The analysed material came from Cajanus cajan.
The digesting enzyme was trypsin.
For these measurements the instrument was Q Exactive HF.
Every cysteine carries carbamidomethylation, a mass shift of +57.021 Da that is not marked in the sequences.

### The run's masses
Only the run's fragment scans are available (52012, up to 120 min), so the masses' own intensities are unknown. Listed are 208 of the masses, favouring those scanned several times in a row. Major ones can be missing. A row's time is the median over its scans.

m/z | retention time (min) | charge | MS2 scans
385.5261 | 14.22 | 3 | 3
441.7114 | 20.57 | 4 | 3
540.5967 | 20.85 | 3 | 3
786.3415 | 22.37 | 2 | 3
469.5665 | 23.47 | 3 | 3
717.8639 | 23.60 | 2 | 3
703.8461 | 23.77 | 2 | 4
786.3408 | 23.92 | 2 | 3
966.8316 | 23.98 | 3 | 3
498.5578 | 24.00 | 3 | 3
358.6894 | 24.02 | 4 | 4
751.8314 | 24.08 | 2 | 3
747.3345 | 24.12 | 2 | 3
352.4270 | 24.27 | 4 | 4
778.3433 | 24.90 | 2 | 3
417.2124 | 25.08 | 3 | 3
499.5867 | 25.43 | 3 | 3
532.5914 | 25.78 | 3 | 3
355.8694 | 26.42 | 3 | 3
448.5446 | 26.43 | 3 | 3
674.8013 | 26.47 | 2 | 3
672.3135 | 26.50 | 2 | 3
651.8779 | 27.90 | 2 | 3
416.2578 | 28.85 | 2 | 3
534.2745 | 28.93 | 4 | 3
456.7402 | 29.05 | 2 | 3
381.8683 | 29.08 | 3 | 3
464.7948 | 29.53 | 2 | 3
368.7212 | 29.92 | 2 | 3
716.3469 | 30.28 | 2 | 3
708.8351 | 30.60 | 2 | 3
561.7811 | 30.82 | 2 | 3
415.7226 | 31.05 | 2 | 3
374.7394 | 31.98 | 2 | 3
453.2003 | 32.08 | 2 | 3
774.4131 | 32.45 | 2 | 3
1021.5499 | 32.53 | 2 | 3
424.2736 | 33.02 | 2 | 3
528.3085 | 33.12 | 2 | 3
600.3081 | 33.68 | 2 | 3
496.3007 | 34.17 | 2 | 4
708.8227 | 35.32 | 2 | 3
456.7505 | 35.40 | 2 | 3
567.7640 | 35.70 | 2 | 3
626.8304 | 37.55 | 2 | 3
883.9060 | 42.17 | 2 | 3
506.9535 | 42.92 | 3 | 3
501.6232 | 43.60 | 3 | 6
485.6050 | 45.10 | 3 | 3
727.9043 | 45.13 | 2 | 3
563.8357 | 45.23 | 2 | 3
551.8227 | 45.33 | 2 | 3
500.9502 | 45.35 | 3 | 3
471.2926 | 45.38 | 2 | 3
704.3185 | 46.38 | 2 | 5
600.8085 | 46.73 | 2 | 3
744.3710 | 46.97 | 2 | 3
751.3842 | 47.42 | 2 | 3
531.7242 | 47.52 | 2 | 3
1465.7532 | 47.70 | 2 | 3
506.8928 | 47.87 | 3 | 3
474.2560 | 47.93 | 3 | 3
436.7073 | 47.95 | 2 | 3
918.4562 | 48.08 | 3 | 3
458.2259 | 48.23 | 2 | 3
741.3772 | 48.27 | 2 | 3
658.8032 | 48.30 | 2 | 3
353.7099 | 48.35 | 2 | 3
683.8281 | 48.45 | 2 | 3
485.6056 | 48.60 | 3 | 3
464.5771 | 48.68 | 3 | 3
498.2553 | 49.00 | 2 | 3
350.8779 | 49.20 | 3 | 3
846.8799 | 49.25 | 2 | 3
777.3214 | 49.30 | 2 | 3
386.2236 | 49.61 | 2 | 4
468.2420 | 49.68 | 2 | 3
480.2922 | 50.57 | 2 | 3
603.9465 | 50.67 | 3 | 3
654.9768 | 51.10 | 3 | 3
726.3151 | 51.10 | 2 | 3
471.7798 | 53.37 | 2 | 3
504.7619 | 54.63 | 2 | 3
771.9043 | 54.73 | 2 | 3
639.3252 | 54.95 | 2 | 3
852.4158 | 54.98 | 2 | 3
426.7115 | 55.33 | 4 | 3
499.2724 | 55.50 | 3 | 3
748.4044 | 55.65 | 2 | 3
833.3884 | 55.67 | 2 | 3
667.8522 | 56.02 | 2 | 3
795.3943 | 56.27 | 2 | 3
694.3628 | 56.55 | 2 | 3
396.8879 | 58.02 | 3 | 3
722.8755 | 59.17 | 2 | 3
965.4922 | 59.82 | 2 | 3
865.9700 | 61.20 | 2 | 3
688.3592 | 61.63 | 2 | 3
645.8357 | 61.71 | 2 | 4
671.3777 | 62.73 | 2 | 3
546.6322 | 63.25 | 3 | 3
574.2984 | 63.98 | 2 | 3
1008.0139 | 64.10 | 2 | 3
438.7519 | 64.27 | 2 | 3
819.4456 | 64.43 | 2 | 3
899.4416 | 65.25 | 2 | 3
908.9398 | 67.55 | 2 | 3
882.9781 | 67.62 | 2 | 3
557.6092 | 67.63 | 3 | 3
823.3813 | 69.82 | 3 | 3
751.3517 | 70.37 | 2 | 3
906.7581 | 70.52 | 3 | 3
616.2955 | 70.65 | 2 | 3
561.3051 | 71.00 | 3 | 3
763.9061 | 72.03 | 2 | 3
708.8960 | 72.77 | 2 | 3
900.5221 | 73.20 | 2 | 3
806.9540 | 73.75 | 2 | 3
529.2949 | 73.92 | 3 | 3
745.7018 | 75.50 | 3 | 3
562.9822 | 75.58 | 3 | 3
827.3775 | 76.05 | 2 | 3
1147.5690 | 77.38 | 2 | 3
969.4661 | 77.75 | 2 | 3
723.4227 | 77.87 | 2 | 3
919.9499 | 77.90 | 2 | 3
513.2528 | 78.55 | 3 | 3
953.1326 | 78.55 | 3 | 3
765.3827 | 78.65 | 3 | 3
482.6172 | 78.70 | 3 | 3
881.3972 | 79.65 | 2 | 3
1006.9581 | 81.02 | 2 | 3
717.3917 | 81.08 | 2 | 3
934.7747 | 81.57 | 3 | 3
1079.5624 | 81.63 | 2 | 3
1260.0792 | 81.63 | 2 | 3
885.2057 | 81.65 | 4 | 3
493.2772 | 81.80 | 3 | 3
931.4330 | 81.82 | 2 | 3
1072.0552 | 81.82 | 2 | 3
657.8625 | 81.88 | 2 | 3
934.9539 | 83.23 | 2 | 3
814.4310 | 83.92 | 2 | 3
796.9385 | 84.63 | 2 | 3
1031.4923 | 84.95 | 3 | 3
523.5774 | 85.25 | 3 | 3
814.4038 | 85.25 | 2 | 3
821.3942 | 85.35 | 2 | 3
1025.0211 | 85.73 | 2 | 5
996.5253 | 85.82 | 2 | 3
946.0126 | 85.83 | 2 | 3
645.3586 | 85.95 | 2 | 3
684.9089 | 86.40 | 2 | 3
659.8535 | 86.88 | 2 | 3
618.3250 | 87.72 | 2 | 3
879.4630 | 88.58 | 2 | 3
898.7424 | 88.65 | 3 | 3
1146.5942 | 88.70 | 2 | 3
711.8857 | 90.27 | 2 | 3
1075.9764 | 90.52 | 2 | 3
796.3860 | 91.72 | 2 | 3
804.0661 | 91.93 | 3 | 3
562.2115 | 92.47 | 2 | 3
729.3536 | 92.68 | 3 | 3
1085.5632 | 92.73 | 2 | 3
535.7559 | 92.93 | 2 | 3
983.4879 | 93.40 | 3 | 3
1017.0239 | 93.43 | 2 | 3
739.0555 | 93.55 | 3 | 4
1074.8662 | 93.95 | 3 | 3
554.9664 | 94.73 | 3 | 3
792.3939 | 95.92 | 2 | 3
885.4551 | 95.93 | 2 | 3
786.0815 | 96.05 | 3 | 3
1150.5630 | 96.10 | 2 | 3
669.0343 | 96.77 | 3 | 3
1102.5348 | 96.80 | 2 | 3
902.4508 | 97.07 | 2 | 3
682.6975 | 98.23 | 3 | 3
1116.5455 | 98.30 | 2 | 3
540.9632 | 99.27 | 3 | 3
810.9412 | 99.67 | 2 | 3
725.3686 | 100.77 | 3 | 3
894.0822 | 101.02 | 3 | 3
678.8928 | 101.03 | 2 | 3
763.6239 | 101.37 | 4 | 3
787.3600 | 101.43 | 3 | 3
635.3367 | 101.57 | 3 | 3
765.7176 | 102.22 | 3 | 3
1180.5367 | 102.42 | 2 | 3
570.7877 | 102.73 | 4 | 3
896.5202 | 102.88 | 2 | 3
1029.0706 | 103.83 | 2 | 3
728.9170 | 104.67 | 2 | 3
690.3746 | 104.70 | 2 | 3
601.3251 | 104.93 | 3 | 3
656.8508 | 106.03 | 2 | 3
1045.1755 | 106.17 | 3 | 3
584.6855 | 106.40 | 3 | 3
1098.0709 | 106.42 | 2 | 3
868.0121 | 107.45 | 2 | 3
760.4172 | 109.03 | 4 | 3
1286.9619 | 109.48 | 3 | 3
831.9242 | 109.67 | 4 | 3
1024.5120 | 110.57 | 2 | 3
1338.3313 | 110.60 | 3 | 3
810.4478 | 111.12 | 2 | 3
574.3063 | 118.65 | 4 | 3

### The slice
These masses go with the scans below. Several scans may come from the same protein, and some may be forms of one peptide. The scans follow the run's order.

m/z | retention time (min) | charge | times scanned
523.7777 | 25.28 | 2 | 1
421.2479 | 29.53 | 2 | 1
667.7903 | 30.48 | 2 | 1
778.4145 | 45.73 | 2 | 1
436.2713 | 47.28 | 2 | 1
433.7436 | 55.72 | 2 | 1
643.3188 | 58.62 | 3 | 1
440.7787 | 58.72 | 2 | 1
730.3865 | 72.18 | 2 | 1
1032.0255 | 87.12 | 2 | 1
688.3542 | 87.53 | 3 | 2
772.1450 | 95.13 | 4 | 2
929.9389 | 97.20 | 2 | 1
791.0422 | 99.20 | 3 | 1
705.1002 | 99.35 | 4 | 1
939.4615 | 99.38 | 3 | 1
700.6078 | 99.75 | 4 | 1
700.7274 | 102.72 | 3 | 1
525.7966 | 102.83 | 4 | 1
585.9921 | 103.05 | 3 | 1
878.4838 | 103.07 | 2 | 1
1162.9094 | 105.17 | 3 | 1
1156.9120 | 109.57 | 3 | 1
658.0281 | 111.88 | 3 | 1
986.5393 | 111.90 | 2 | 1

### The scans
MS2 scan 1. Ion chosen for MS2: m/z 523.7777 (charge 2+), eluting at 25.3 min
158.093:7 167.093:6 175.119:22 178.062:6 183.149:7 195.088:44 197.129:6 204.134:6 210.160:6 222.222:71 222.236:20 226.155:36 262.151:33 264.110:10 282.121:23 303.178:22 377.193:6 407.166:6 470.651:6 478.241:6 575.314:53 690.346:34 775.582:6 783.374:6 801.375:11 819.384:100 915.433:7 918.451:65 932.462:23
Call: KVEDAIESR
Reliability: 99%
From: Metacaspase-4 (KK1_040215, A0A151R7P9)
Fragment annotation: 158.093 y(1)-NH3 | 175.119 y(1) | 210.160 b(2)-H2O | 262.151 y(2) | 575.314 y(5) | 690.346 y(6) | 801.375 y(7)-H2O | 819.384 y(7) | 918.451 y(8)

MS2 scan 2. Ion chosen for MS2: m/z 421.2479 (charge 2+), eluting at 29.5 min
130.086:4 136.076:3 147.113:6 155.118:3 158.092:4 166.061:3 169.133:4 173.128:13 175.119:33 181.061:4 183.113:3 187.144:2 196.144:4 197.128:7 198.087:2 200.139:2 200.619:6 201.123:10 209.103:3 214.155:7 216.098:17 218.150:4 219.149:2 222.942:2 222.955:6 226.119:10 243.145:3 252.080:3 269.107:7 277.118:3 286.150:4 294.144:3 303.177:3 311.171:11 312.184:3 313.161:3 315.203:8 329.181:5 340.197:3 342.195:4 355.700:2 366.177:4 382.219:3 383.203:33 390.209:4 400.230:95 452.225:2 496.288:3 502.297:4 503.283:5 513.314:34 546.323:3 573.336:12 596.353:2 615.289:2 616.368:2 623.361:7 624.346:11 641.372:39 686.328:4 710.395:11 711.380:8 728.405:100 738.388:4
Call: ISQIPQR
Reliability: 99%
From: NAD(P)H-dependent oxidoreductase 1 (KK1_027010, A0A151S8E5)
Fragment annotation: 158.092 y(1)-NH3 | 173.128 a(2) | 175.119 y(1) | 183.113 b(2)-H2O | 198.087 int(SQ-H2O) | 201.123 b(2) | 216.098 int(SQ) | 226.119 int(PQ) | 286.150 y(2)-NH3 | 303.177 y(2) | 311.171 b(3)-H2O | 329.181 b(3) | 355.700 y(6)-H2O++ | 382.219 y(3)-H2O | 383.203 y(3)-NH3 | 400.230 y(3) | 496.288 y(4)-NH3 | 513.314 y(4) | 624.346 y(5)-NH3 | 641.372 y(5) | 710.395 y(6)-H2O | 711.380 y(6)-NH3 | 728.405 y(6)

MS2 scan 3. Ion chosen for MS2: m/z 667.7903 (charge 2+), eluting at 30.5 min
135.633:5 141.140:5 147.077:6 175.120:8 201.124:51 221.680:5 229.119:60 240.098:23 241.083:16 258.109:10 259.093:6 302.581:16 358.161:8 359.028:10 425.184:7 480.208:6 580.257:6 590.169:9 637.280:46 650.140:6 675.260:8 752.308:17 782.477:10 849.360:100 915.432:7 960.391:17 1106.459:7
Call: VEEQPDGCCIK
Reliability: 99%
From: Uncharacterized protein SYNPCC7002-A1590 (KK1_015525, A0A151SZ41)
Fragment annotation: 201.124 a(2) | 229.119 b(2) | 240.098 int(EQ-H2O) | 241.083 int(EE-H2O) | 258.109 int(EQ) | 259.093 int(EE) | 358.161 b(3) | 425.184 y(7)++ | 480.208 y(8)-H2O++ | 580.257 y(4) | 590.169 int(PDGCC) | 637.280 y(5) | 752.308 y(6) | 849.360 y(7) | 960.391 y(8)-NH3 | 1106.459 y(9)

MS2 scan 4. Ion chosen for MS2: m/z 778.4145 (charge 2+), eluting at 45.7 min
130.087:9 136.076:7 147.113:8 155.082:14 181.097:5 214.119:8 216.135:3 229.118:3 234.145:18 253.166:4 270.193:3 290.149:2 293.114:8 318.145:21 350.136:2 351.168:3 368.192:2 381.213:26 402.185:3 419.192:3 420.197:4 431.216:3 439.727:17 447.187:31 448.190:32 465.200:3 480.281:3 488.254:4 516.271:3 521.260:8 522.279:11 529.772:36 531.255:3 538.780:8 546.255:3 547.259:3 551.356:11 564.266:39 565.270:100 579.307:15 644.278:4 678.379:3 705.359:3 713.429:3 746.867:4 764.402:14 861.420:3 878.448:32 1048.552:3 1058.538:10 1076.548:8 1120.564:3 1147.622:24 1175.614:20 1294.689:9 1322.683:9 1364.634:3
Call: LRHDLENPTVFSK
Reliability: 99%
From: NAD(P)H-dependent oxidoreductase 1 (KK1_027010, A0A151S8E5)
Fragment annotation: 130.087 y(1)-NH3 | 147.113 y(1) | 216.135 y(2)-H2O | 229.118 int(DL) | 234.145 y(2) | 253.166 b(2)-NH3 | 270.193 b(2) | 381.213 y(3) | 431.216 b(7)-NH3++ | 439.727 b(7)++ | 480.281 y(4) | 488.254 b(8)++ | 522.279 b(4) | 529.772 b(9)-H2O++ | 538.780 b(9)++ | 579.307 b(10)-H2O++ | 678.379 y(6) | 705.359 b(12)++ | 764.402 b(6) | 861.420 b(7)-NH3 | 878.448 b(7) | 1048.552 a(9) | 1058.538 b(9)-H2O | 1076.548 b(9) | 1147.622 a(10) | 1175.614 b(10) | 1294.689 a(11) | 1322.683 b(11)

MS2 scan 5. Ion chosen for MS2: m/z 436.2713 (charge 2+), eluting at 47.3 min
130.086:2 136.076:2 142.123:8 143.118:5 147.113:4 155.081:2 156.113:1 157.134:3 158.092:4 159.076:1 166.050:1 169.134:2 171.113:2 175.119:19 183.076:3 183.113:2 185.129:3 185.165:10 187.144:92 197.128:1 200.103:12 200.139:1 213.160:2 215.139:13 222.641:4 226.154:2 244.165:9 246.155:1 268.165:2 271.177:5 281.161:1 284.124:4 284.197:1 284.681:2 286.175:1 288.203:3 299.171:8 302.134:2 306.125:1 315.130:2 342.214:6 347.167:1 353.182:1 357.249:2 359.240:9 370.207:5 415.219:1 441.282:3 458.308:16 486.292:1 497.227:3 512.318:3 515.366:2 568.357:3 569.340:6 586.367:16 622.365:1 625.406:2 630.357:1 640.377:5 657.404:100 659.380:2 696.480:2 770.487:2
Call: TIAQVALR
Reliability: 99%
From: NAD(P)H-dependent oxidoreductase 1 (KK1_027010, A0A151S8E5)
Fragment annotation: 143.118 int(VA-CO) | 157.134 int(IA-CO) | 158.092 y(1)-NH3 | 171.113 int(VA) | 175.119 y(1) | 185.129 int(IA) | 187.144 a(2) | 197.128 b(2)-H2O | 200.103 int(AQ) | 215.139 b(2) | 268.165 b(3)-H2O | 271.177 y(2)-NH3 | 284.197 int(VAL) | 286.175 b(3) | 288.203 y(2) | 299.171 int(AQV) | 342.214 y(3)-NH3 | 359.240 y(3) | 370.207 int(AQVA) | 441.282 y(4)-NH3 | 458.308 y(4) | 569.340 y(5)-NH3 | 586.367 y(5) | 640.377 y(6)-NH3 | 657.404 y(6) | 770.487 y(7)

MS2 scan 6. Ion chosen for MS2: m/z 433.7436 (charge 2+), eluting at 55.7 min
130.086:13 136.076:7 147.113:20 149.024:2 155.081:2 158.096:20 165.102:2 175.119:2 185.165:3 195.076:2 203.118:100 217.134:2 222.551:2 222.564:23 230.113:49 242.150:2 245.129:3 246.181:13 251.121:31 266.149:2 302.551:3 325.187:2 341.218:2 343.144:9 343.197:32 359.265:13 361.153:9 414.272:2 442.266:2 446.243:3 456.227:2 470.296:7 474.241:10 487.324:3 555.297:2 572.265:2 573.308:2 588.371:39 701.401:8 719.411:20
Call: FMTQLVK
Reliability: 99%
From: Uncharacterized protein SYNPCC7002-A1590 (KK1_015525, A0A151SZ41)
Fragment annotation: 130.086 y(1)-NH3 | 147.113 y(1) | 246.181 y(2) | 251.121 a(2) | 325.187 int(TQL-H2O) | 341.218 int(QLV) | 343.144 int(MTQ-H2O) | 343.197 int(TQL) | 359.265 y(3) | 361.153 int(MTQ) | 442.266 int(TQLV) | 470.296 y(4)-NH3 | 474.241 int(MTQL) | 487.324 y(4) | 588.371 y(5) | 701.401 y(6)-H2O | 719.411 y(6)

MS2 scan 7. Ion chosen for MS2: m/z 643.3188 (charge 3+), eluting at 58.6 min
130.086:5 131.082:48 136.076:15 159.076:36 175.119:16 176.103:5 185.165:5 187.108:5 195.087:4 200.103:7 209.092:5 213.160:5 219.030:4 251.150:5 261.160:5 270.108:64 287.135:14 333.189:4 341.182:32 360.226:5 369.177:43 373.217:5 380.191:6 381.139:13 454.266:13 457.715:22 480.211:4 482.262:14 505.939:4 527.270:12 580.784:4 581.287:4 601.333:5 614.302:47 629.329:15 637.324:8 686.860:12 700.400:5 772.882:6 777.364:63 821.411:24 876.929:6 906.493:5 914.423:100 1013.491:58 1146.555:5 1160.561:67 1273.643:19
Call: SAQPGDVLFVHYSGHGTR
Reliability: 99%
From: Metacaspase-4 (KK1_040215, A0A151R7P9)
Fragment annotation: 131.082 a(2) | 136.076 Imm-Y | 159.076 b(2) | 175.119 y(1) | 185.165 int(VL-CO) | 195.087 int(GH) | 200.103 int(AQ) | 213.160 int(VL) | 261.160 int(LF) | 270.108 b(3)-NH3 | 287.135 b(3) | 333.189 y(3) | 360.226 int(VLF) | 369.177 int(PGDV) | 457.715 y(8)++ | 482.262 int(PGDVL) | 527.270 y(5) | 580.784 y(10)++ | 581.287 y(10)++ isotope | 614.302 y(6) | 629.329 int(PGDVLF) | 637.324 y(11)++ | 686.860 y(12)++ | 772.882 y(14)++ | 777.364 y(7) | 821.411 y(15)++ | 876.929 y(16)-NH3++ | 914.423 y(8) | 1013.491 y(9) | 1160.561 y(10) | 1273.643 y(11)

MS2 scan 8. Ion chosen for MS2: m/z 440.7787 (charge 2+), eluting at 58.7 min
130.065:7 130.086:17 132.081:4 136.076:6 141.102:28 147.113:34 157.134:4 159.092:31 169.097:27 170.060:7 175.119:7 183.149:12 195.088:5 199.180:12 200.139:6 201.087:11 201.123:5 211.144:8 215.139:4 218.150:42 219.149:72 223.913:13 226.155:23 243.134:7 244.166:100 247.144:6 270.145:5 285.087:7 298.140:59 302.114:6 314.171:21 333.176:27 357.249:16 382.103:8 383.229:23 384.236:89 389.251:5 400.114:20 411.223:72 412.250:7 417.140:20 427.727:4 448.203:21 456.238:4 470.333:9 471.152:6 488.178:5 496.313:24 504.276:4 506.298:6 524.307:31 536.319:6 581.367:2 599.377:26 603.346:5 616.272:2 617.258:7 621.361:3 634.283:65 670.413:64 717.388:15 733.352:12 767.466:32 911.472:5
Call: (-17.03)-QILSVLPK
Reliability: 15%
Not ruled out: (-17.03)-QILSVIPK [15%]
I/L variants: identical fragment masses.
From: Uncharacterized protein Mb2253c family (KK1_042710, A0A151R0U5), if the peptide is right
Fragment annotation for the leading candidate: 130.086 y(1)-NH3 | 147.113 y(1) | 226.155 y(2)-H2O | 244.166 y(2) | 357.249 y(3) | 496.313 a(5) | 506.298 b(5)-H2O | 524.307 b(5)
Apparently also in the isolation window: FVWDDAK (2+), giving 218.150 y(2) | 247.144 b(2) | 333.176 y(3) | 448.203 y(4) | 634.283 y(5) | 733.352 y(6)

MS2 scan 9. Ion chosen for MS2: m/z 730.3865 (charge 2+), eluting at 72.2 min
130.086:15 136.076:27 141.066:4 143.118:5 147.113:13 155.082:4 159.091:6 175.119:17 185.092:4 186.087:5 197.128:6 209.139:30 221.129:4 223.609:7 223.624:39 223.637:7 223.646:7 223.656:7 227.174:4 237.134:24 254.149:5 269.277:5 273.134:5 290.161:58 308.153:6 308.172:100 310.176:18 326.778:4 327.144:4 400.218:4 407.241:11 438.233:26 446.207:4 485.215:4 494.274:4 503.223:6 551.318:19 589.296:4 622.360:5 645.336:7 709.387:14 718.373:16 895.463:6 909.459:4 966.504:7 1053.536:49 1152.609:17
Call: GIHVSAWSALGAYK
Reliability: 99%
From: NAD(P)H-dependent oxidoreductase 1 (KK1_027010, A0A151S8E5)
Fragment annotation: 130.086 y(1)-NH3 | 136.076 Imm-Y | 143.118 a(2) | 147.113 y(1) | 159.091 Imm-W | 209.139 int(HV-CO) | 237.134 int(HV) | 290.161 b(3)-H2O | 308.172 b(3) | 310.176 y(2) | 407.241 b(4) | 438.233 y(4) | 494.274 b(5) | 551.318 y(5) | 622.360 y(6) | 645.336 y(12)++ | 709.387 y(7) | 895.463 y(8) | 909.459 b(9) | 966.504 y(9) | 1053.536 y(10) | 1152.609 y(11)

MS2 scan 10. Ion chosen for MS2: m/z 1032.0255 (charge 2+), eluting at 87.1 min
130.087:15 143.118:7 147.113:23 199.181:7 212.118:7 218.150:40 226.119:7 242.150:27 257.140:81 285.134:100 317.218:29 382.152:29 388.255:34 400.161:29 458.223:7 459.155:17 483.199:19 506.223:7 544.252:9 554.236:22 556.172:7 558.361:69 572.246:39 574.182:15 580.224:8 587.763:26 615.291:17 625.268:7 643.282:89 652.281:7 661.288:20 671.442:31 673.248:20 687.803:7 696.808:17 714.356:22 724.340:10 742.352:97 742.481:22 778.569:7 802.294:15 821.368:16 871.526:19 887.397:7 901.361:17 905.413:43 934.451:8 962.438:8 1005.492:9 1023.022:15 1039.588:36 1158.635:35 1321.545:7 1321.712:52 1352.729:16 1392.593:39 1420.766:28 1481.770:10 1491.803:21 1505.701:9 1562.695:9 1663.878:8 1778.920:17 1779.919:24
Call: HFDTAAVYGTEEAIGLAVAK
Reliability: 99%
From: NAD(P)H-dependent oxidoreductase 1 (KK1_027010, A0A151S8E5)
Fragment annotation: 130.087 y(1)-NH3 | 147.113 y(1) | 218.150 y(2) | 242.150 int(AAV) | 257.140 a(2) | 285.134 b(2) | 317.218 y(3) | 382.152 b(3)-H2O | 388.255 y(4) | 400.161 b(3) | 483.199 b(4)-H2O | 544.252 a(5) | 554.236 b(5)-H2O | 558.361 y(6) | 572.246 b(5) | 587.763 b(11)-H2O++ | 615.291 a(6) | 625.268 b(6)-H2O | 643.282 b(6) | 652.281 b(12)-H2O++ | 661.288 b(12)++ | 671.442 y(7) | 687.803 b(13)-H2O++ | 696.808 b(13)++ | 714.356 a(7) | 724.340 b(7)-H2O | 742.352 b(7) | 742.481 y(8) | 871.526 y(9) | 887.397 b(8)-H2O | 905.413 b(8) | 962.438 b(9) | 1023.022 precursor-H2O++ | 1158.635 y(12) | 1420.766 y(14) | 1491.803 y(15) | 1505.701 b(14) | 1663.878 y(17) | 1778.920 y(18) | 1779.919 y(18) isotope

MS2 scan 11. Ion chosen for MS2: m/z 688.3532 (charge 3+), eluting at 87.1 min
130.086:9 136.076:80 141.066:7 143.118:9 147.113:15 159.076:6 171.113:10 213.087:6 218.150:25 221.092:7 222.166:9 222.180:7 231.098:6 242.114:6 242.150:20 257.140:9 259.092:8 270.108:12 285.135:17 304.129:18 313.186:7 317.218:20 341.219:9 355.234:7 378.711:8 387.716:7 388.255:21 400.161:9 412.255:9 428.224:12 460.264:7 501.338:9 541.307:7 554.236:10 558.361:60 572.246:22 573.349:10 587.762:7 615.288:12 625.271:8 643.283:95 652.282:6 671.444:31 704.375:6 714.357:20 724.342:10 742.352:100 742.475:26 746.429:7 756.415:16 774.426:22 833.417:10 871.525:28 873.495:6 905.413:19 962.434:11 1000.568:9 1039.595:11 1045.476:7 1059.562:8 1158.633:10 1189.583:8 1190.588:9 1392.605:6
Same neutral mass as scan 10, at another charge and at about the same time. Recurring here: scan 10's y(2), y(3), y(4), y(6), y(7), y(8), y(9) and y(12).
Call: HFDTAAVYGTEEAIGLAVAK
Reliability: 99%
From: NAD(P)H-dependent oxidoreductase 1 (KK1_027010, A0A151S8E5)
Fragment annotation: 130.086 y(1)-NH3 | 136.076 Imm-Y | 141.066 int(GT-H2O) | 143.118 int(AV-CO) | 147.113 y(1) | 159.076 int(GT) | 171.113 int(AV) | 213.087 int(TE-H2O) | 218.150 y(2) | 221.092 int(YG) | 231.098 int(TE) | 242.150 int(AAV) | 257.140 a(2) | 259.092 int(EE) | 285.135 b(2) | 317.218 y(3) | 341.219 int(GLAV) | 355.234 int(AIGL) | 388.255 y(4) | 400.161 b(3) | 501.338 y(5) | 554.236 b(5)-H2O | 558.361 y(6) | 572.246 b(5) | 587.762 b(11)-H2O++ | 615.288 a(6) | 625.271 b(6)-H2O | 643.283 b(6) | 652.282 b(12)-H2O++ | 671.444 y(7) | 714.357 a(7) | 724.342 b(7)-H2O | 742.352 b(7) | 742.475 y(8) | 871.525 y(9) | 905.413 b(8) | 962.434 b(9) | 1000.568 y(10) | 1045.476 b(10)-H2O | 1158.633 y(12) | 1392.605 b(13)

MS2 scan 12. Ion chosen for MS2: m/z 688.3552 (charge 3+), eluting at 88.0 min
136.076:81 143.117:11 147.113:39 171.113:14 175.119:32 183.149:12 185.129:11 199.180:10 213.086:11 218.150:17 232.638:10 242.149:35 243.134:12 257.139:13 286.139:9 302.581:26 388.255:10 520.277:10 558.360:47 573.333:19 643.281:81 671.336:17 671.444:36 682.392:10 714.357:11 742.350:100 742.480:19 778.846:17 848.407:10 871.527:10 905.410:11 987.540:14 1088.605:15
Same precursor as scan 11. The peaks in common include that scan's b(8), y(1), y(2), y(4), y(6), y(7), y(8) and y(9).
Call: HFDTAAVYGTEEAIGLAVAK
Reliability: 99%
From: NAD(P)H-dependent oxidoreductase 1 (KK1_027010, A0A151S8E5)
Fragment annotation: 136.076 Imm-Y | 143.117 int(AV-CO) | 147.113 y(1) | 171.113 int(AV) | 185.129 int(AI) | 218.150 y(2) | 242.149 int(AAV) | 257.139 a(2) | 388.255 y(4) | 558.360 y(6) | 643.281 b(6) | 671.444 y(7) | 714.357 a(7) | 742.350 b(7) | 742.480 y(8) | 871.527 y(9) | 905.410 b(8)

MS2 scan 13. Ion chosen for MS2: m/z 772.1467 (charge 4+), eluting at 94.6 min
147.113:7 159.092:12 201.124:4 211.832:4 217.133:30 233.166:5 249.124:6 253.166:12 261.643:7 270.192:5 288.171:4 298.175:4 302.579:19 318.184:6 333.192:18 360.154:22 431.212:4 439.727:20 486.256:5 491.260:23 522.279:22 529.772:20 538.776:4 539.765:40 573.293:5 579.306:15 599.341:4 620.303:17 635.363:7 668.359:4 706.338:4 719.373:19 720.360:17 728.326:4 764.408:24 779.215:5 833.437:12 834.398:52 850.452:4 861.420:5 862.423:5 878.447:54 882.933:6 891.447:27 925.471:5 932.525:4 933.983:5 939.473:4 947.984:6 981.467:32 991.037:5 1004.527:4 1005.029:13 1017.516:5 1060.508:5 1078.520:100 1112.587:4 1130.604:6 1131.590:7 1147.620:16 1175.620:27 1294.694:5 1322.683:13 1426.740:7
Against scan 4, the neutral mass is about 1529.74 Da heavier. Recurring here: that scan's b(4), b(6), b(7), b(7)++, b(9)++, b(10), b(11) and y(1).
Call: LRHDLENPTVFSKEDLLPFDVEGTWK
Reliability: 99%
From: NAD(P)H-dependent oxidoreductase 1 (KK1_027010, A0A151S8E5)
Fragment annotation: 147.113 y(1) | 159.092 Imm-W | 201.124 int(TV) | 253.166 b(2)-NH3 | 261.643 b(4)++ | 270.192 b(2) | 298.175 int(PTV) | 318.184 b(5)++ | 333.192 y(2) | 360.154 int(PFD) | 431.212 b(7)-NH3++ | 439.727 b(7)++ | 486.256 int(KEDL) | 491.260 y(4) | 522.279 b(4) | 529.772 b(9)-H2O++ | 538.776 b(9)++ | 539.765 y(9)++ | 579.306 b(10)-H2O++ | 620.303 y(5) | 635.363 b(5) | 719.373 y(6) | 764.408 b(6) | 834.398 y(7) | 850.452 a(7) | 861.420 b(7)-NH3 | 862.423 b(7)-NH3 isotope | 878.447 b(7) | 882.933 b(15)-NH3++ | 891.447 b(15)++ | 939.473 y(24)+++ | 947.984 b(16)++ | 981.467 y(8) | 1004.527 b(17)++ | 1060.508 y(9)-H2O | 1078.520 y(9) | 1147.620 a(10) | 1175.620 b(10) | 1294.694 a(11) | 1322.683 b(11)

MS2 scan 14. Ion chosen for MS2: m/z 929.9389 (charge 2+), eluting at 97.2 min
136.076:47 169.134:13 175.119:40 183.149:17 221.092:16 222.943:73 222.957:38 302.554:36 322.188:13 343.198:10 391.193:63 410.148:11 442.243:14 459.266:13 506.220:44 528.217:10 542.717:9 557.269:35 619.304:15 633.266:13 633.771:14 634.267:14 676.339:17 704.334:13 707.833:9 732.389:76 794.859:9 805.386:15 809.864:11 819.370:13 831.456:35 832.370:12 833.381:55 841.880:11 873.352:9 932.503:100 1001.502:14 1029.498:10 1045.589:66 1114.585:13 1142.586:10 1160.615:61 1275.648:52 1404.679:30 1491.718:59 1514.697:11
Call: YGFSEDDITVLIDTDR
Reliability: 99%
From: Metacaspase-4 (KK1_040215, A0A151R7P9)
Fragment annotation: 136.076 Imm-Y | 175.119 y(1) | 221.092 b(2) | 391.193 y(3) | 506.220 y(4) | 619.304 y(5) | 732.389 y(6) | 831.456 y(7) | 932.503 y(8) | 1045.589 y(9) | 1160.615 y(10) | 1275.648 y(11) | 1404.679 y(12) | 1491.718 y(13)

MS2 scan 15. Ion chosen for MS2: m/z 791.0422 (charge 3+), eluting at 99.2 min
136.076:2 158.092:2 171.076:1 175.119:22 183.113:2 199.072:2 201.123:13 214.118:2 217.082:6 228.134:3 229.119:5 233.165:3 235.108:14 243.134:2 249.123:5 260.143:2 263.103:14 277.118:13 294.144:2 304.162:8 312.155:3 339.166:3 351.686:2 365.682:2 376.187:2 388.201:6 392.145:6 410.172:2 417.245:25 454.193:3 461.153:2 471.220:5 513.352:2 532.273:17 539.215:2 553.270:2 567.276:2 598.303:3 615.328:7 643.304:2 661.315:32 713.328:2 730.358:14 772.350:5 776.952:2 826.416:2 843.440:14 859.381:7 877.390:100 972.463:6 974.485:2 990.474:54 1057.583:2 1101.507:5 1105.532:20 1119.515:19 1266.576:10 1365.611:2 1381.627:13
Call: MKQNLDIFDFELSEEDLER
Reliability: 99%
From: NAD(P)H-dependent oxidoreductase 1 (KK1_027010, A0A151S8E5)
Fragment annotation: 158.092 y(1)-NH3 | 175.119 y(1) | 183.113 int(LS-H2O) | 199.072 int(SE-H2O) | 201.123 int(LS) | 217.082 int(SE) | 228.134 int(NL) | 229.119 int(LD) | 235.108 int(FD-CO) | 243.134 int(EL) | 249.123 int(FE-CO) | 260.143 b(2) | 263.103 int(FD) | 277.118 int(FE) | 304.162 y(2) | 365.682 b(6)++ | 376.187 int(DIF) | 388.201 b(3) | 392.145 int(DFE) | 410.172 int(FDF) | 417.245 y(3) | 461.153 int(SEED) | 471.220 int(QNLD) | 532.273 y(4) | 539.215 int(FDFE) | 553.270 b(9)++ | 598.303 b(5)-NH3 | 615.328 b(5) | 643.304 y(5)-H2O | 661.315 y(5) | 713.328 b(6)-NH3 | 730.358 b(6) | 772.350 y(6)-H2O | 826.416 b(7)-NH3 | 843.440 b(7) | 859.381 y(7)-H2O | 877.390 y(7) | 972.463 y(8)-H2O | 990.474 y(8) | 1101.507 y(9)-H2O | 1105.532 b(9) | 1119.515 y(9) | 1266.576 y(10)

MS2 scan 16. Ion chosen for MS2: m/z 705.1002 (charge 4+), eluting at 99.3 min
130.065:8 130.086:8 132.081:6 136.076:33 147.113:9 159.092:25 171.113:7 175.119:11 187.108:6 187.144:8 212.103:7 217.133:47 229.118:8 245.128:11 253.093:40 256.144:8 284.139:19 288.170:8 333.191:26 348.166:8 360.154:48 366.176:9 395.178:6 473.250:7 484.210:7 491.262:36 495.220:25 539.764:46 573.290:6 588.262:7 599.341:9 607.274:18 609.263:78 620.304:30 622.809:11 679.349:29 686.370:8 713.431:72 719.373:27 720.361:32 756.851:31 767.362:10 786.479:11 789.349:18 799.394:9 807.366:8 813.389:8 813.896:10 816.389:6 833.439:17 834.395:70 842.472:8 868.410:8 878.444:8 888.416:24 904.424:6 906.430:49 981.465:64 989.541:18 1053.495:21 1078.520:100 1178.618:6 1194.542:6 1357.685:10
Call: HDLENPTVFSKEDLLPFDVEGTWK isolated at M+1
Reliability: 99%
From: NAD(P)H-dependent oxidoreductase 1 (KK1_027010, A0A151S8E5)
Fragment annotation: 130.086 y(1)-NH3 | 147.113 y(1) | 159.092 Imm-W | 212.103 int(NP) | 217.133 int(PF-CO) | 229.118 int(DL) | 245.128 int(PF) | 253.093 b(2) | 333.191 y(2) | 348.166 b(3)-H2O | 360.154 int(PFD) | 366.176 b(3) | 395.178 b(7)-H2O++ | 473.250 y(4)-H2O | 491.262 y(4) | 495.220 b(4) | 539.764 y(9)++ | 588.262 int(PFDVE) | 609.263 b(5) | 620.304 y(5) | 719.373 y(6) | 756.851 b(13)++ | 789.349 b(7)-H2O | 807.366 b(7) | 813.389 b(14)++ | 813.896 b(14)++ isotope | 816.389 y(7)-H2O | 834.395 y(7) | 888.416 b(8)-H2O | 906.430 b(8) | 981.465 y(8) | 1053.495 b(9) | 1078.520 y(9)

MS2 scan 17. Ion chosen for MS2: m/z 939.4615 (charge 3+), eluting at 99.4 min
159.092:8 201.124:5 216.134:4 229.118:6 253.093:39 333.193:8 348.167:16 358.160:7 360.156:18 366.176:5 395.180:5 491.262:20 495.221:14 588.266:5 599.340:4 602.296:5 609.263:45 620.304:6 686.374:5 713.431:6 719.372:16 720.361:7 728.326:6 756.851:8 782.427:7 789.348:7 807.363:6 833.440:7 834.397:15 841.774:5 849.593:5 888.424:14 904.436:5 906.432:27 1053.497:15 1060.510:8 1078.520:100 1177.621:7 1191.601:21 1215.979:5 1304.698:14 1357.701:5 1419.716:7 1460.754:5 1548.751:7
Relative to scan 13, this peptide measures about 269.20 Da lighter. Recurring here: that scan's y(2), y(4), y(5), y(6), y(7) and y(9). Moved by the same mass: that scan's b(5) to 366.176 (b(3) here), b(6) to 495.221 (b(4) here), b(7) to 609.263 (b(5) here), b(10) to 906.432 (b(8) here), b(11) to 1053.497 (b(9) here).
Call: HDLENPTVFSKEDLLPFDVEGTWK
Reliability: 99%
From: NAD(P)H-dependent oxidoreductase 1 (KK1_027010, A0A151S8E5)
Fragment annotation: 159.092 Imm-W | 201.124 int(TV) | 216.134 int(SK) | 229.118 int(DL) | 253.093 b(2) | 333.193 y(2) | 348.167 b(3)-H2O | 358.160 int(DLE) | 360.156 int(PFD) | 366.176 b(3) | 395.180 b(7)-H2O++ | 491.262 y(4) | 495.221 b(4) | 588.266 int(PFDVE) | 602.296 y(5)-H2O | 609.263 b(5) | 620.304 y(5) | 719.372 y(6) | 756.851 b(13)++ | 789.348 b(7)-H2O | 807.363 b(7) | 834.397 y(7) | 888.424 b(8)-H2O | 906.432 b(8) | 1053.497 b(9) | 1060.510 y(9)-H2O | 1078.520 y(9) | 1191.601 y(10) | 1304.698 y(11) | 1419.716 y(12) | 1548.751 y(13)

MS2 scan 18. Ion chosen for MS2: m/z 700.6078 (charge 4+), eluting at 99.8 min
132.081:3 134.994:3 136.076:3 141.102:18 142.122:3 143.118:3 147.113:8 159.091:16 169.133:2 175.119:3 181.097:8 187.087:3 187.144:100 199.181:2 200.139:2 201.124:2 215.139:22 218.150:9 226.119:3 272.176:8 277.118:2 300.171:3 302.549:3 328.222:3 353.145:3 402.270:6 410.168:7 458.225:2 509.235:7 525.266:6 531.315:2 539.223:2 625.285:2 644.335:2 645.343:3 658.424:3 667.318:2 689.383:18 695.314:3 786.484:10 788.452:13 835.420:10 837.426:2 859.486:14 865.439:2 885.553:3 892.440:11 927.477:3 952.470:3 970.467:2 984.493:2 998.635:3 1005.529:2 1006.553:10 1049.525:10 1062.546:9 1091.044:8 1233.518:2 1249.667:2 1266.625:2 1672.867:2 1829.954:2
Call: unidentified

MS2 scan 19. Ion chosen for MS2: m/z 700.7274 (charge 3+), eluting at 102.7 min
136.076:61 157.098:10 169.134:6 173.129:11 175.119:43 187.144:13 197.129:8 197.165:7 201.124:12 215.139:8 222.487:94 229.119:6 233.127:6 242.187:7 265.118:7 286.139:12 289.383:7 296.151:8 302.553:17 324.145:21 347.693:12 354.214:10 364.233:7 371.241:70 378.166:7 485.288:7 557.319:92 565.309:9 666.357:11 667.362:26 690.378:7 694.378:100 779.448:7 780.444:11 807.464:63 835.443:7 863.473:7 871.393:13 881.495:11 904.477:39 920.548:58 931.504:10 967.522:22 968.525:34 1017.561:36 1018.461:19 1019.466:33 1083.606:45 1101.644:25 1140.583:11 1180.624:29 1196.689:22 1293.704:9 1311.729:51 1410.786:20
Call: KLGVEYVDLYLIHWPVR
Reliability: 99%
From: NAD(P)H-dependent oxidoreductase 1 (KK1_027010, A0A151S8E5)
Fragment annotation: 136.076 Imm-Y | 157.098 int(GV) | 169.134 int(PV-CO) | 175.119 y(1) | 197.129 int(PV) | 201.124 int(VE-CO) | 229.119 int(VE) | 242.187 b(2) | 286.139 int(GVE) | 296.151 int(HW-CO) | 324.145 int(HW) | 347.693 y(5)++ | 354.214 y(3)-NH3 | 364.233 int(LIH) | 371.241 y(3) | 378.166 int(YVD) | 557.319 y(4) | 690.378 b(6) | 694.378 y(5) | 807.464 y(6) | 904.477 b(8) | 920.548 y(7) | 1017.561 b(9) | 1083.606 y(8) | 1180.624 b(10) | 1196.689 y(9) | 1293.704 b(11) | 1311.729 y(10) | 1410.786 y(11)
Apparently also in the isolation window: FVTHVDDGFISTLTNLYR (3+), giving 565.309 y(4) | 666.357 y(5) | 871.393 b(8) | 967.522 y(8) | 1018.461 b(9)

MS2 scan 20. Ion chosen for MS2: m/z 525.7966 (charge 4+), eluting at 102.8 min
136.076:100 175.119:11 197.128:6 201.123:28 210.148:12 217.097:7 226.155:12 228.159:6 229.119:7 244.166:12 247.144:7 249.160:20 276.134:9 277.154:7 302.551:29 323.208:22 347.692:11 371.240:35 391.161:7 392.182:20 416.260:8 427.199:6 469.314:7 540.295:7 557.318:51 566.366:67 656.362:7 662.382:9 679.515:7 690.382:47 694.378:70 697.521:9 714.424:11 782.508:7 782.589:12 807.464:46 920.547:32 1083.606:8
Same neutral mass as scan 19, in a different charge state and at about the same time. Shared peaks include that scan's y(1), y(3), y(4), y(5), y(5)++, y(6), y(7) and y(8).
Call: KLGVEYVDLYLIHWPVR
Reliability: 99%
From: NAD(P)H-dependent oxidoreductase 1 (KK1_027010, A0A151S8E5)
Fragment annotation: 136.076 Imm-Y | 175.119 y(1) | 197.128 int(PV) | 201.123 int(VE-CO) | 229.119 int(VE) | 249.160 int(LY-CO) | 277.154 int(LY) | 347.692 y(5)++ | 371.240 y(3) | 392.182 int(VEY) | 540.295 y(4)-NH3 | 557.318 y(4) | 656.362 y(10)++ | 662.382 a(6) | 690.382 b(6) | 694.378 y(5) | 807.464 y(6) | 920.547 y(7) | 1083.606 y(8)

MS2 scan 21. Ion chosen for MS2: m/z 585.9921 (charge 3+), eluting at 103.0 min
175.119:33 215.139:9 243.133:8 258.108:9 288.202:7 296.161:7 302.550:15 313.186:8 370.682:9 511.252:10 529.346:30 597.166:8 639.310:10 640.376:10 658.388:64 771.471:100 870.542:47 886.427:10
Call: QAIESAGTQVLEQILR
Reliability: 90%
From: Uncharacterized protein SYNPCC7002-A1590 (KK1_015525, A0A151SZ41)
Fragment annotation: 175.119 y(1) | 215.139 int(IE-CO) | 243.133 int(IE) | 258.108 int(EQ) | 288.202 y(2) | 296.161 b(3)-NH3 | 313.186 b(3) | 511.252 b(5)-H2O | 529.346 y(4) | 639.310 b(7)-H2O | 640.376 y(5)-H2O | 658.388 y(5) | 771.471 y(6) | 870.542 y(7) | 886.427 b(9)

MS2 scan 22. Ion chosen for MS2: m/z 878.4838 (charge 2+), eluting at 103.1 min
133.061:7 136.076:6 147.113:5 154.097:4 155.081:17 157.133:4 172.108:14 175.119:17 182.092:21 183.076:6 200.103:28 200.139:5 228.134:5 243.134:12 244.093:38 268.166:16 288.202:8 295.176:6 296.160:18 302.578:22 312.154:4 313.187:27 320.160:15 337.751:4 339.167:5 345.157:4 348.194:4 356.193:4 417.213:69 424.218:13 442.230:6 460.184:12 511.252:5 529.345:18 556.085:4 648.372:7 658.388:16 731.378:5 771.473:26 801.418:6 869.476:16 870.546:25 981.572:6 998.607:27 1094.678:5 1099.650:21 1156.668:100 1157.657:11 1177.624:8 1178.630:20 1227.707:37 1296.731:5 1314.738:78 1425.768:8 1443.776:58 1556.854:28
The same neutral mass as scan 21, in a different charge state and at about the same time. The peaks in common include scan 21's b(3), y(1), y(2), y(4), y(5), y(6) and y(7).
Call: QAIESAGTQVLEQILR
Reliability: 99%
From: Uncharacterized protein SYNPCC7002-A1590 (KK1_015525, A0A151SZ41)
Fragment annotation: 172.108 a(2) | 175.119 y(1) | 182.092 b(2)-H2O | 183.076 b(2)-NH3 | 200.103 b(2) | 200.139 int(QV-CO) | 228.134 int(QV) | 243.134 int(IE) | 288.202 y(2) | 295.176 b(3)-H2O | 296.160 b(3)-NH3 | 313.187 b(3) | 424.218 b(4)-H2O | 442.230 b(4) | 511.252 b(5)-H2O | 529.345 y(4) | 658.388 y(5) | 771.473 y(6) | 869.476 precursor-H2O++ | 870.546 y(7) | 981.572 y(8)-NH3 | 998.607 y(8) | 1099.650 y(9) | 1156.668 y(10) | 1227.707 y(11) | 1296.731 y(12)-H2O | 1314.738 y(12) | 1425.768 y(13)-H2O | 1443.776 y(13) | 1556.854 y(14)

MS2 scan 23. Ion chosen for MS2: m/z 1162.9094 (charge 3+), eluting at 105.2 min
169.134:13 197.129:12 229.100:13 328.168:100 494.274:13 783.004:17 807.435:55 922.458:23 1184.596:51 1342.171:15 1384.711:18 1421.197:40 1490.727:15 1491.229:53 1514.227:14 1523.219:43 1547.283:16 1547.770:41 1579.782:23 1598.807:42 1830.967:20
Call: MPVIGM(+15.99)GTSVENRPSN(+0.98)ETLASIYVDAIEVGYR isolated at M+1
Reliability: 45%
Not ruled out: MPVIGM(+15.99)GTSVEN(+0.98)RPSNETLASIYVDAIEVGYR isolated at M+1 [40%]
From: NAD(P)H-dependent oxidoreductase 1 (KK1_027010, A0A151S8E5)
Fragment annotation for the leading candidate: 169.134 int(PV-CO) | 197.129 int(PV) | 229.100 b(2) | 328.168 b(3) | 494.274 y(4) | 807.435 y(7) | 922.458 y(8) | 1184.596 y(10) | 1342.171 y(24)++ | 1384.711 y(12) | 1421.197 y(26)++ | 1491.229 y(28)-CH4SO++ | 1514.227 y(28)-H2O++ | 1523.219 y(28)++ | 1547.770 y(29)-CH4SO++ | 1579.782 y(29)++

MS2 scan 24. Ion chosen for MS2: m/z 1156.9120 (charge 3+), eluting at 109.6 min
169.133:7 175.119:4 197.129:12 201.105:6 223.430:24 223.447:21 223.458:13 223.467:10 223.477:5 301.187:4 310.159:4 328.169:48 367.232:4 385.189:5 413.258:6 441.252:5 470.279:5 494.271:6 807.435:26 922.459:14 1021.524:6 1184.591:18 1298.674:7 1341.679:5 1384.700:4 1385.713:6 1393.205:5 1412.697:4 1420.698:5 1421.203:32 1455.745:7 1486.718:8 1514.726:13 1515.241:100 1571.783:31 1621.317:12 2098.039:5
Call: MPVIGMGTSVENRPSNETLASIYVDAIEVGYR
Reliability: 90%
From: NAD(P)H-dependent oxidoreductase 1 (KK1_027010, A0A151S8E5)
Fragment annotation: 175.119 y(1) | 201.105 a(2) | 310.159 b(3)-H2O | 328.169 b(3) | 367.232 int(PVIG) | 413.258 a(4) | 441.252 b(4) | 494.271 y(4) | 807.435 y(7) | 922.459 y(8) | 1021.524 y(9) | 1184.591 y(10) | 1341.679 y(24)++ | 1384.700 y(12) | 1385.713 y(12) isotope | 1420.698 y(26)++ | 1455.745 y(13) | 1514.726 y(28)++

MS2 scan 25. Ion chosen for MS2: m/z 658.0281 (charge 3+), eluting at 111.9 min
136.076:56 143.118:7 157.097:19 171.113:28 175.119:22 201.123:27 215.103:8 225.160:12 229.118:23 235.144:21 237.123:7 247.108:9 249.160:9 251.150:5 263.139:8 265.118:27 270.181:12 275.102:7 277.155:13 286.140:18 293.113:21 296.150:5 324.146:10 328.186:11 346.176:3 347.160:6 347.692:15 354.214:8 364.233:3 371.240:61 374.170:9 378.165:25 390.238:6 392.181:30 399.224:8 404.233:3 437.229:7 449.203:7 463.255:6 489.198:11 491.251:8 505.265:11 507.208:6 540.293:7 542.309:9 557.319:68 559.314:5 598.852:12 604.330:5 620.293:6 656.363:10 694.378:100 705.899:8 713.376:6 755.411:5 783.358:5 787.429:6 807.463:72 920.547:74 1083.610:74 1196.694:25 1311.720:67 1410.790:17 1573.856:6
Relative to scan 20, the neutral mass is about 128.09 Da lighter. Shared peaks include that scan's y(3), y(4), y(5), y(5)++, y(6), y(7), y(8) and y(10)++.
Call: LGVEYVDLYLIHWPVR
Reliability: 99%
From: NAD(P)H-dependent oxidoreductase 1 (KK1_027010, A0A151S8E5)
Fragment annotation: 136.076 Imm-Y | 143.118 a(2) | 157.097 int(GV) | 171.113 b(2) | 175.119 y(1) | 201.123 int(VE-CO) | 215.103 int(VD) | 229.118 int(VE) | 235.144 int(YV-CO) | 249.160 int(LY-CO) | 251.150 int(IH) | 263.139 int(YV) | 265.118 int(EY-CO) | 270.181 b(3) | 275.102 int(EY-H2O) | 277.155 int(LY) | 286.140 int(GVE) | 293.113 int(EY) | 296.150 int(HW-CO) | 324.146 int(HW) | 328.186 int(VDL) | 347.692 y(5)++ | 354.214 y(3)-NH3 | 364.233 int(LIH) | 371.240 y(3) | 374.170 int(VEY-H2O) | 378.165 int(YVD) | 390.238 int(LYL) | 392.181 int(VEY) | 399.224 b(4) | 404.233 y(6)++ | 437.229 int(IHW) | 449.203 int(GVEY) | 491.251 int(VEYV) | 505.265 int(DLYL) | 507.208 int(EYVD) | 540.293 y(4)-NH3 | 542.309 y(8)++ | 557.319 y(4) | 598.852 y(9)++ | 656.363 y(10)++ | 694.378 y(5) | 705.899 y(11)++ | 787.429 y(12)++ | 807.463 y(6) | 920.547 y(7) | 1083.610 y(8) | 1196.694 y(9) | 1311.720 y(10) | 1410.790 y(11) | 1573.856 y(12)

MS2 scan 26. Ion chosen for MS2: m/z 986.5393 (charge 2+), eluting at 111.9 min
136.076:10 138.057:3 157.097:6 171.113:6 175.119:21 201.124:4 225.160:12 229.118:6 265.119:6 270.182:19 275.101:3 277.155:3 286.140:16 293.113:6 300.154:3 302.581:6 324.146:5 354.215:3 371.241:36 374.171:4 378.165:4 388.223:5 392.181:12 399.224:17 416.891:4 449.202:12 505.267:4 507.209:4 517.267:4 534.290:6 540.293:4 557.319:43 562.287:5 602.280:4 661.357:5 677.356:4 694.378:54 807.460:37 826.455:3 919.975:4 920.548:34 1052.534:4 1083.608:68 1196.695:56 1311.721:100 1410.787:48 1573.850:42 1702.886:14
Same neutral mass as scan 25, in a different charge state and at about the same time. The peaks in common include that scan's y(5), y(6), y(7), y(8), y(9), y(10), y(11) and y(12).
Call: LGVEYVDLYLIHWPVR
Reliability: 99%
From: NAD(P)H-dependent oxidoreductase 1 (KK1_027010, A0A151S8E5)
Fragment annotation: 136.076 Imm-Y | 157.097 int(GV) | 171.113 b(2) | 175.119 y(1) | 201.124 int(VE-CO) | 229.118 int(VE) | 265.119 int(EY-CO) | 270.182 b(3) | 275.101 int(EY-H2O) | 277.155 int(LY) | 286.140 int(GVE) | 293.113 int(EY) | 324.146 int(HW) | 354.215 y(3)-NH3 | 371.241 y(3) | 374.171 int(VEY-H2O) | 378.165 int(YVD) | 392.181 int(VEY) | 399.224 b(4) | 449.202 int(GVEY) | 505.267 int(DLYL) | 507.209 int(EYVD) | 534.290 a(5) | 540.293 y(4)-NH3 | 557.319 y(4) | 562.287 b(5) | 661.357 b(6) | 677.356 y(5)-NH3 | 694.378 y(5) | 807.460 y(6) | 920.548 y(7) | 1052.534 b(9) | 1083.608 y(8) | 1196.695 y(9) | 1311.721 y(10) | 1410.787 y(11) | 1573.850 y(12) | 1702.886 y(13)

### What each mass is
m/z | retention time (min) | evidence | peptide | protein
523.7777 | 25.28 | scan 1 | KVEDAIESR | Metacaspase-4 (A0A151R7P9)
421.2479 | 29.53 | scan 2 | ISQIPQR | NAD(P)H-dependent oxidoreductase 1 (A0A151S8E5)
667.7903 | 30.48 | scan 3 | VEEQPDGCCIK | Uncharacterized protein SYNPCC7002-A1590 (A0A151SZ41)
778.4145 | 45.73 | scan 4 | LRHDLENPTVFSK | NAD(P)H-dependent oxidoreductase 1 (A0A151S8E5)
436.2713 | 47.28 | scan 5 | TIAQVALR | NAD(P)H-dependent oxidoreductase 1 (A0A151S8E5)
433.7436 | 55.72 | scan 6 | FMTQLVK | Uncharacterized protein SYNPCC7002-A1590 (A0A151SZ41)
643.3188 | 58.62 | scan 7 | SAQPGDVLFVHYSGHGTR | Metacaspase-4 (A0A151R7P9)
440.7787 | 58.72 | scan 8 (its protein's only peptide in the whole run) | (-17.03)-QILSVLPK (only a guess) | Uncharacterized protein Mb2253c family (A0A151R0U5), if the peptide is right (rests on one peptide)
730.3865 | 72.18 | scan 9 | GIHVSAWSALGAYK | NAD(P)H-dependent oxidoreductase 1 (A0A151S8E5)
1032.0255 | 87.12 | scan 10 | HFDTAAVYGTEEAIGLAVAK | NAD(P)H-dependent oxidoreductase 1 (A0A151S8E5)
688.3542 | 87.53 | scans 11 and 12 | HFDTAAVYGTEEAIGLAVAK | NAD(P)H-dependent oxidoreductase 1 (A0A151S8E5)
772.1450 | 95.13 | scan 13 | LRHDLENPTVFSKEDLLPFDVEGTWK | NAD(P)H-dependent oxidoreductase 1 (A0A151S8E5)
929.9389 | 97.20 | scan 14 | YGFSEDDITVLIDTDR | Metacaspase-4 (A0A151R7P9)
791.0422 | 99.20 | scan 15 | MKQNLDIFDFELSEEDLER | NAD(P)H-dependent oxidoreductase 1 (A0A151S8E5)
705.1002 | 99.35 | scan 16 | HDLENPTVFSKEDLLPFDVEGTWK isolated at M+1 | NAD(P)H-dependent oxidoreductase 1 (A0A151S8E5)
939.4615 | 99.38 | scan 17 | HDLENPTVFSKEDLLPFDVEGTWK | NAD(P)H-dependent oxidoreductase 1 (A0A151S8E5)
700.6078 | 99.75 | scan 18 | unassigned | -
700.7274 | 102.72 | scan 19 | KLGVEYVDLYLIHWPVR | NAD(P)H-dependent oxidoreductase 1 (A0A151S8E5)
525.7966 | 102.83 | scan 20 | KLGVEYVDLYLIHWPVR | NAD(P)H-dependent oxidoreductase 1 (A0A151S8E5)
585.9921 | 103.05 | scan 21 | QAIESAGTQVLEQILR | Uncharacterized protein SYNPCC7002-A1590 (A0A151SZ41)
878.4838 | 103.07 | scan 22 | QAIESAGTQVLEQILR | Uncharacterized protein SYNPCC7002-A1590 (A0A151SZ41)
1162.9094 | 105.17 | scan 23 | MPVIGM(+15.99)GTSVENRPSN(+0.98)ETLASIYVDAIEVGYR isolated at M+1 (uncertain) | NAD(P)H-dependent oxidoreductase 1 (A0A151S8E5)
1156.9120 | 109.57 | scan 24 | MPVIGMGTSVENRPSNETLASIYVDAIEVGYR | NAD(P)H-dependent oxidoreductase 1 (A0A151S8E5)
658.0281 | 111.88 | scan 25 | LGVEYVDLYLIHWPVR | NAD(P)H-dependent oxidoreductase 1 (A0A151S8E5)
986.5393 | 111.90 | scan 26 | LGVEYVDLYLIHWPVR | NAD(P)H-dependent oxidoreductase 1 (A0A151S8E5)

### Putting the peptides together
- Scans 1, 7 and 14: 3 peptides of Metacaspase-4 (KK1_040215, A0A151R7P9). These scans cover residues 37-52, 72-89 and 180-188 of its 401 residues.
- Scans 2, 4, 5, 9, 10, 11, 12, 13, 15, 16, 17, 19, 20, 23, 24, 25 and 26: 11 peptides of NAD(P)H-dependent oxidoreductase 1 (KK1_027010, A0A151S8E5). These scans cover residues 17-68, 107-149, 208-221, 245-252 and 271-296 of its 322 residues.
- Scans 3, 6, 21 and 22: 3 peptides of Uncharacterized protein SYNPCC7002-A1590 (KK1_015525, A0A151SZ41). These scans cover residues 109-119, 182-197 and 203-209 of its 229 residues.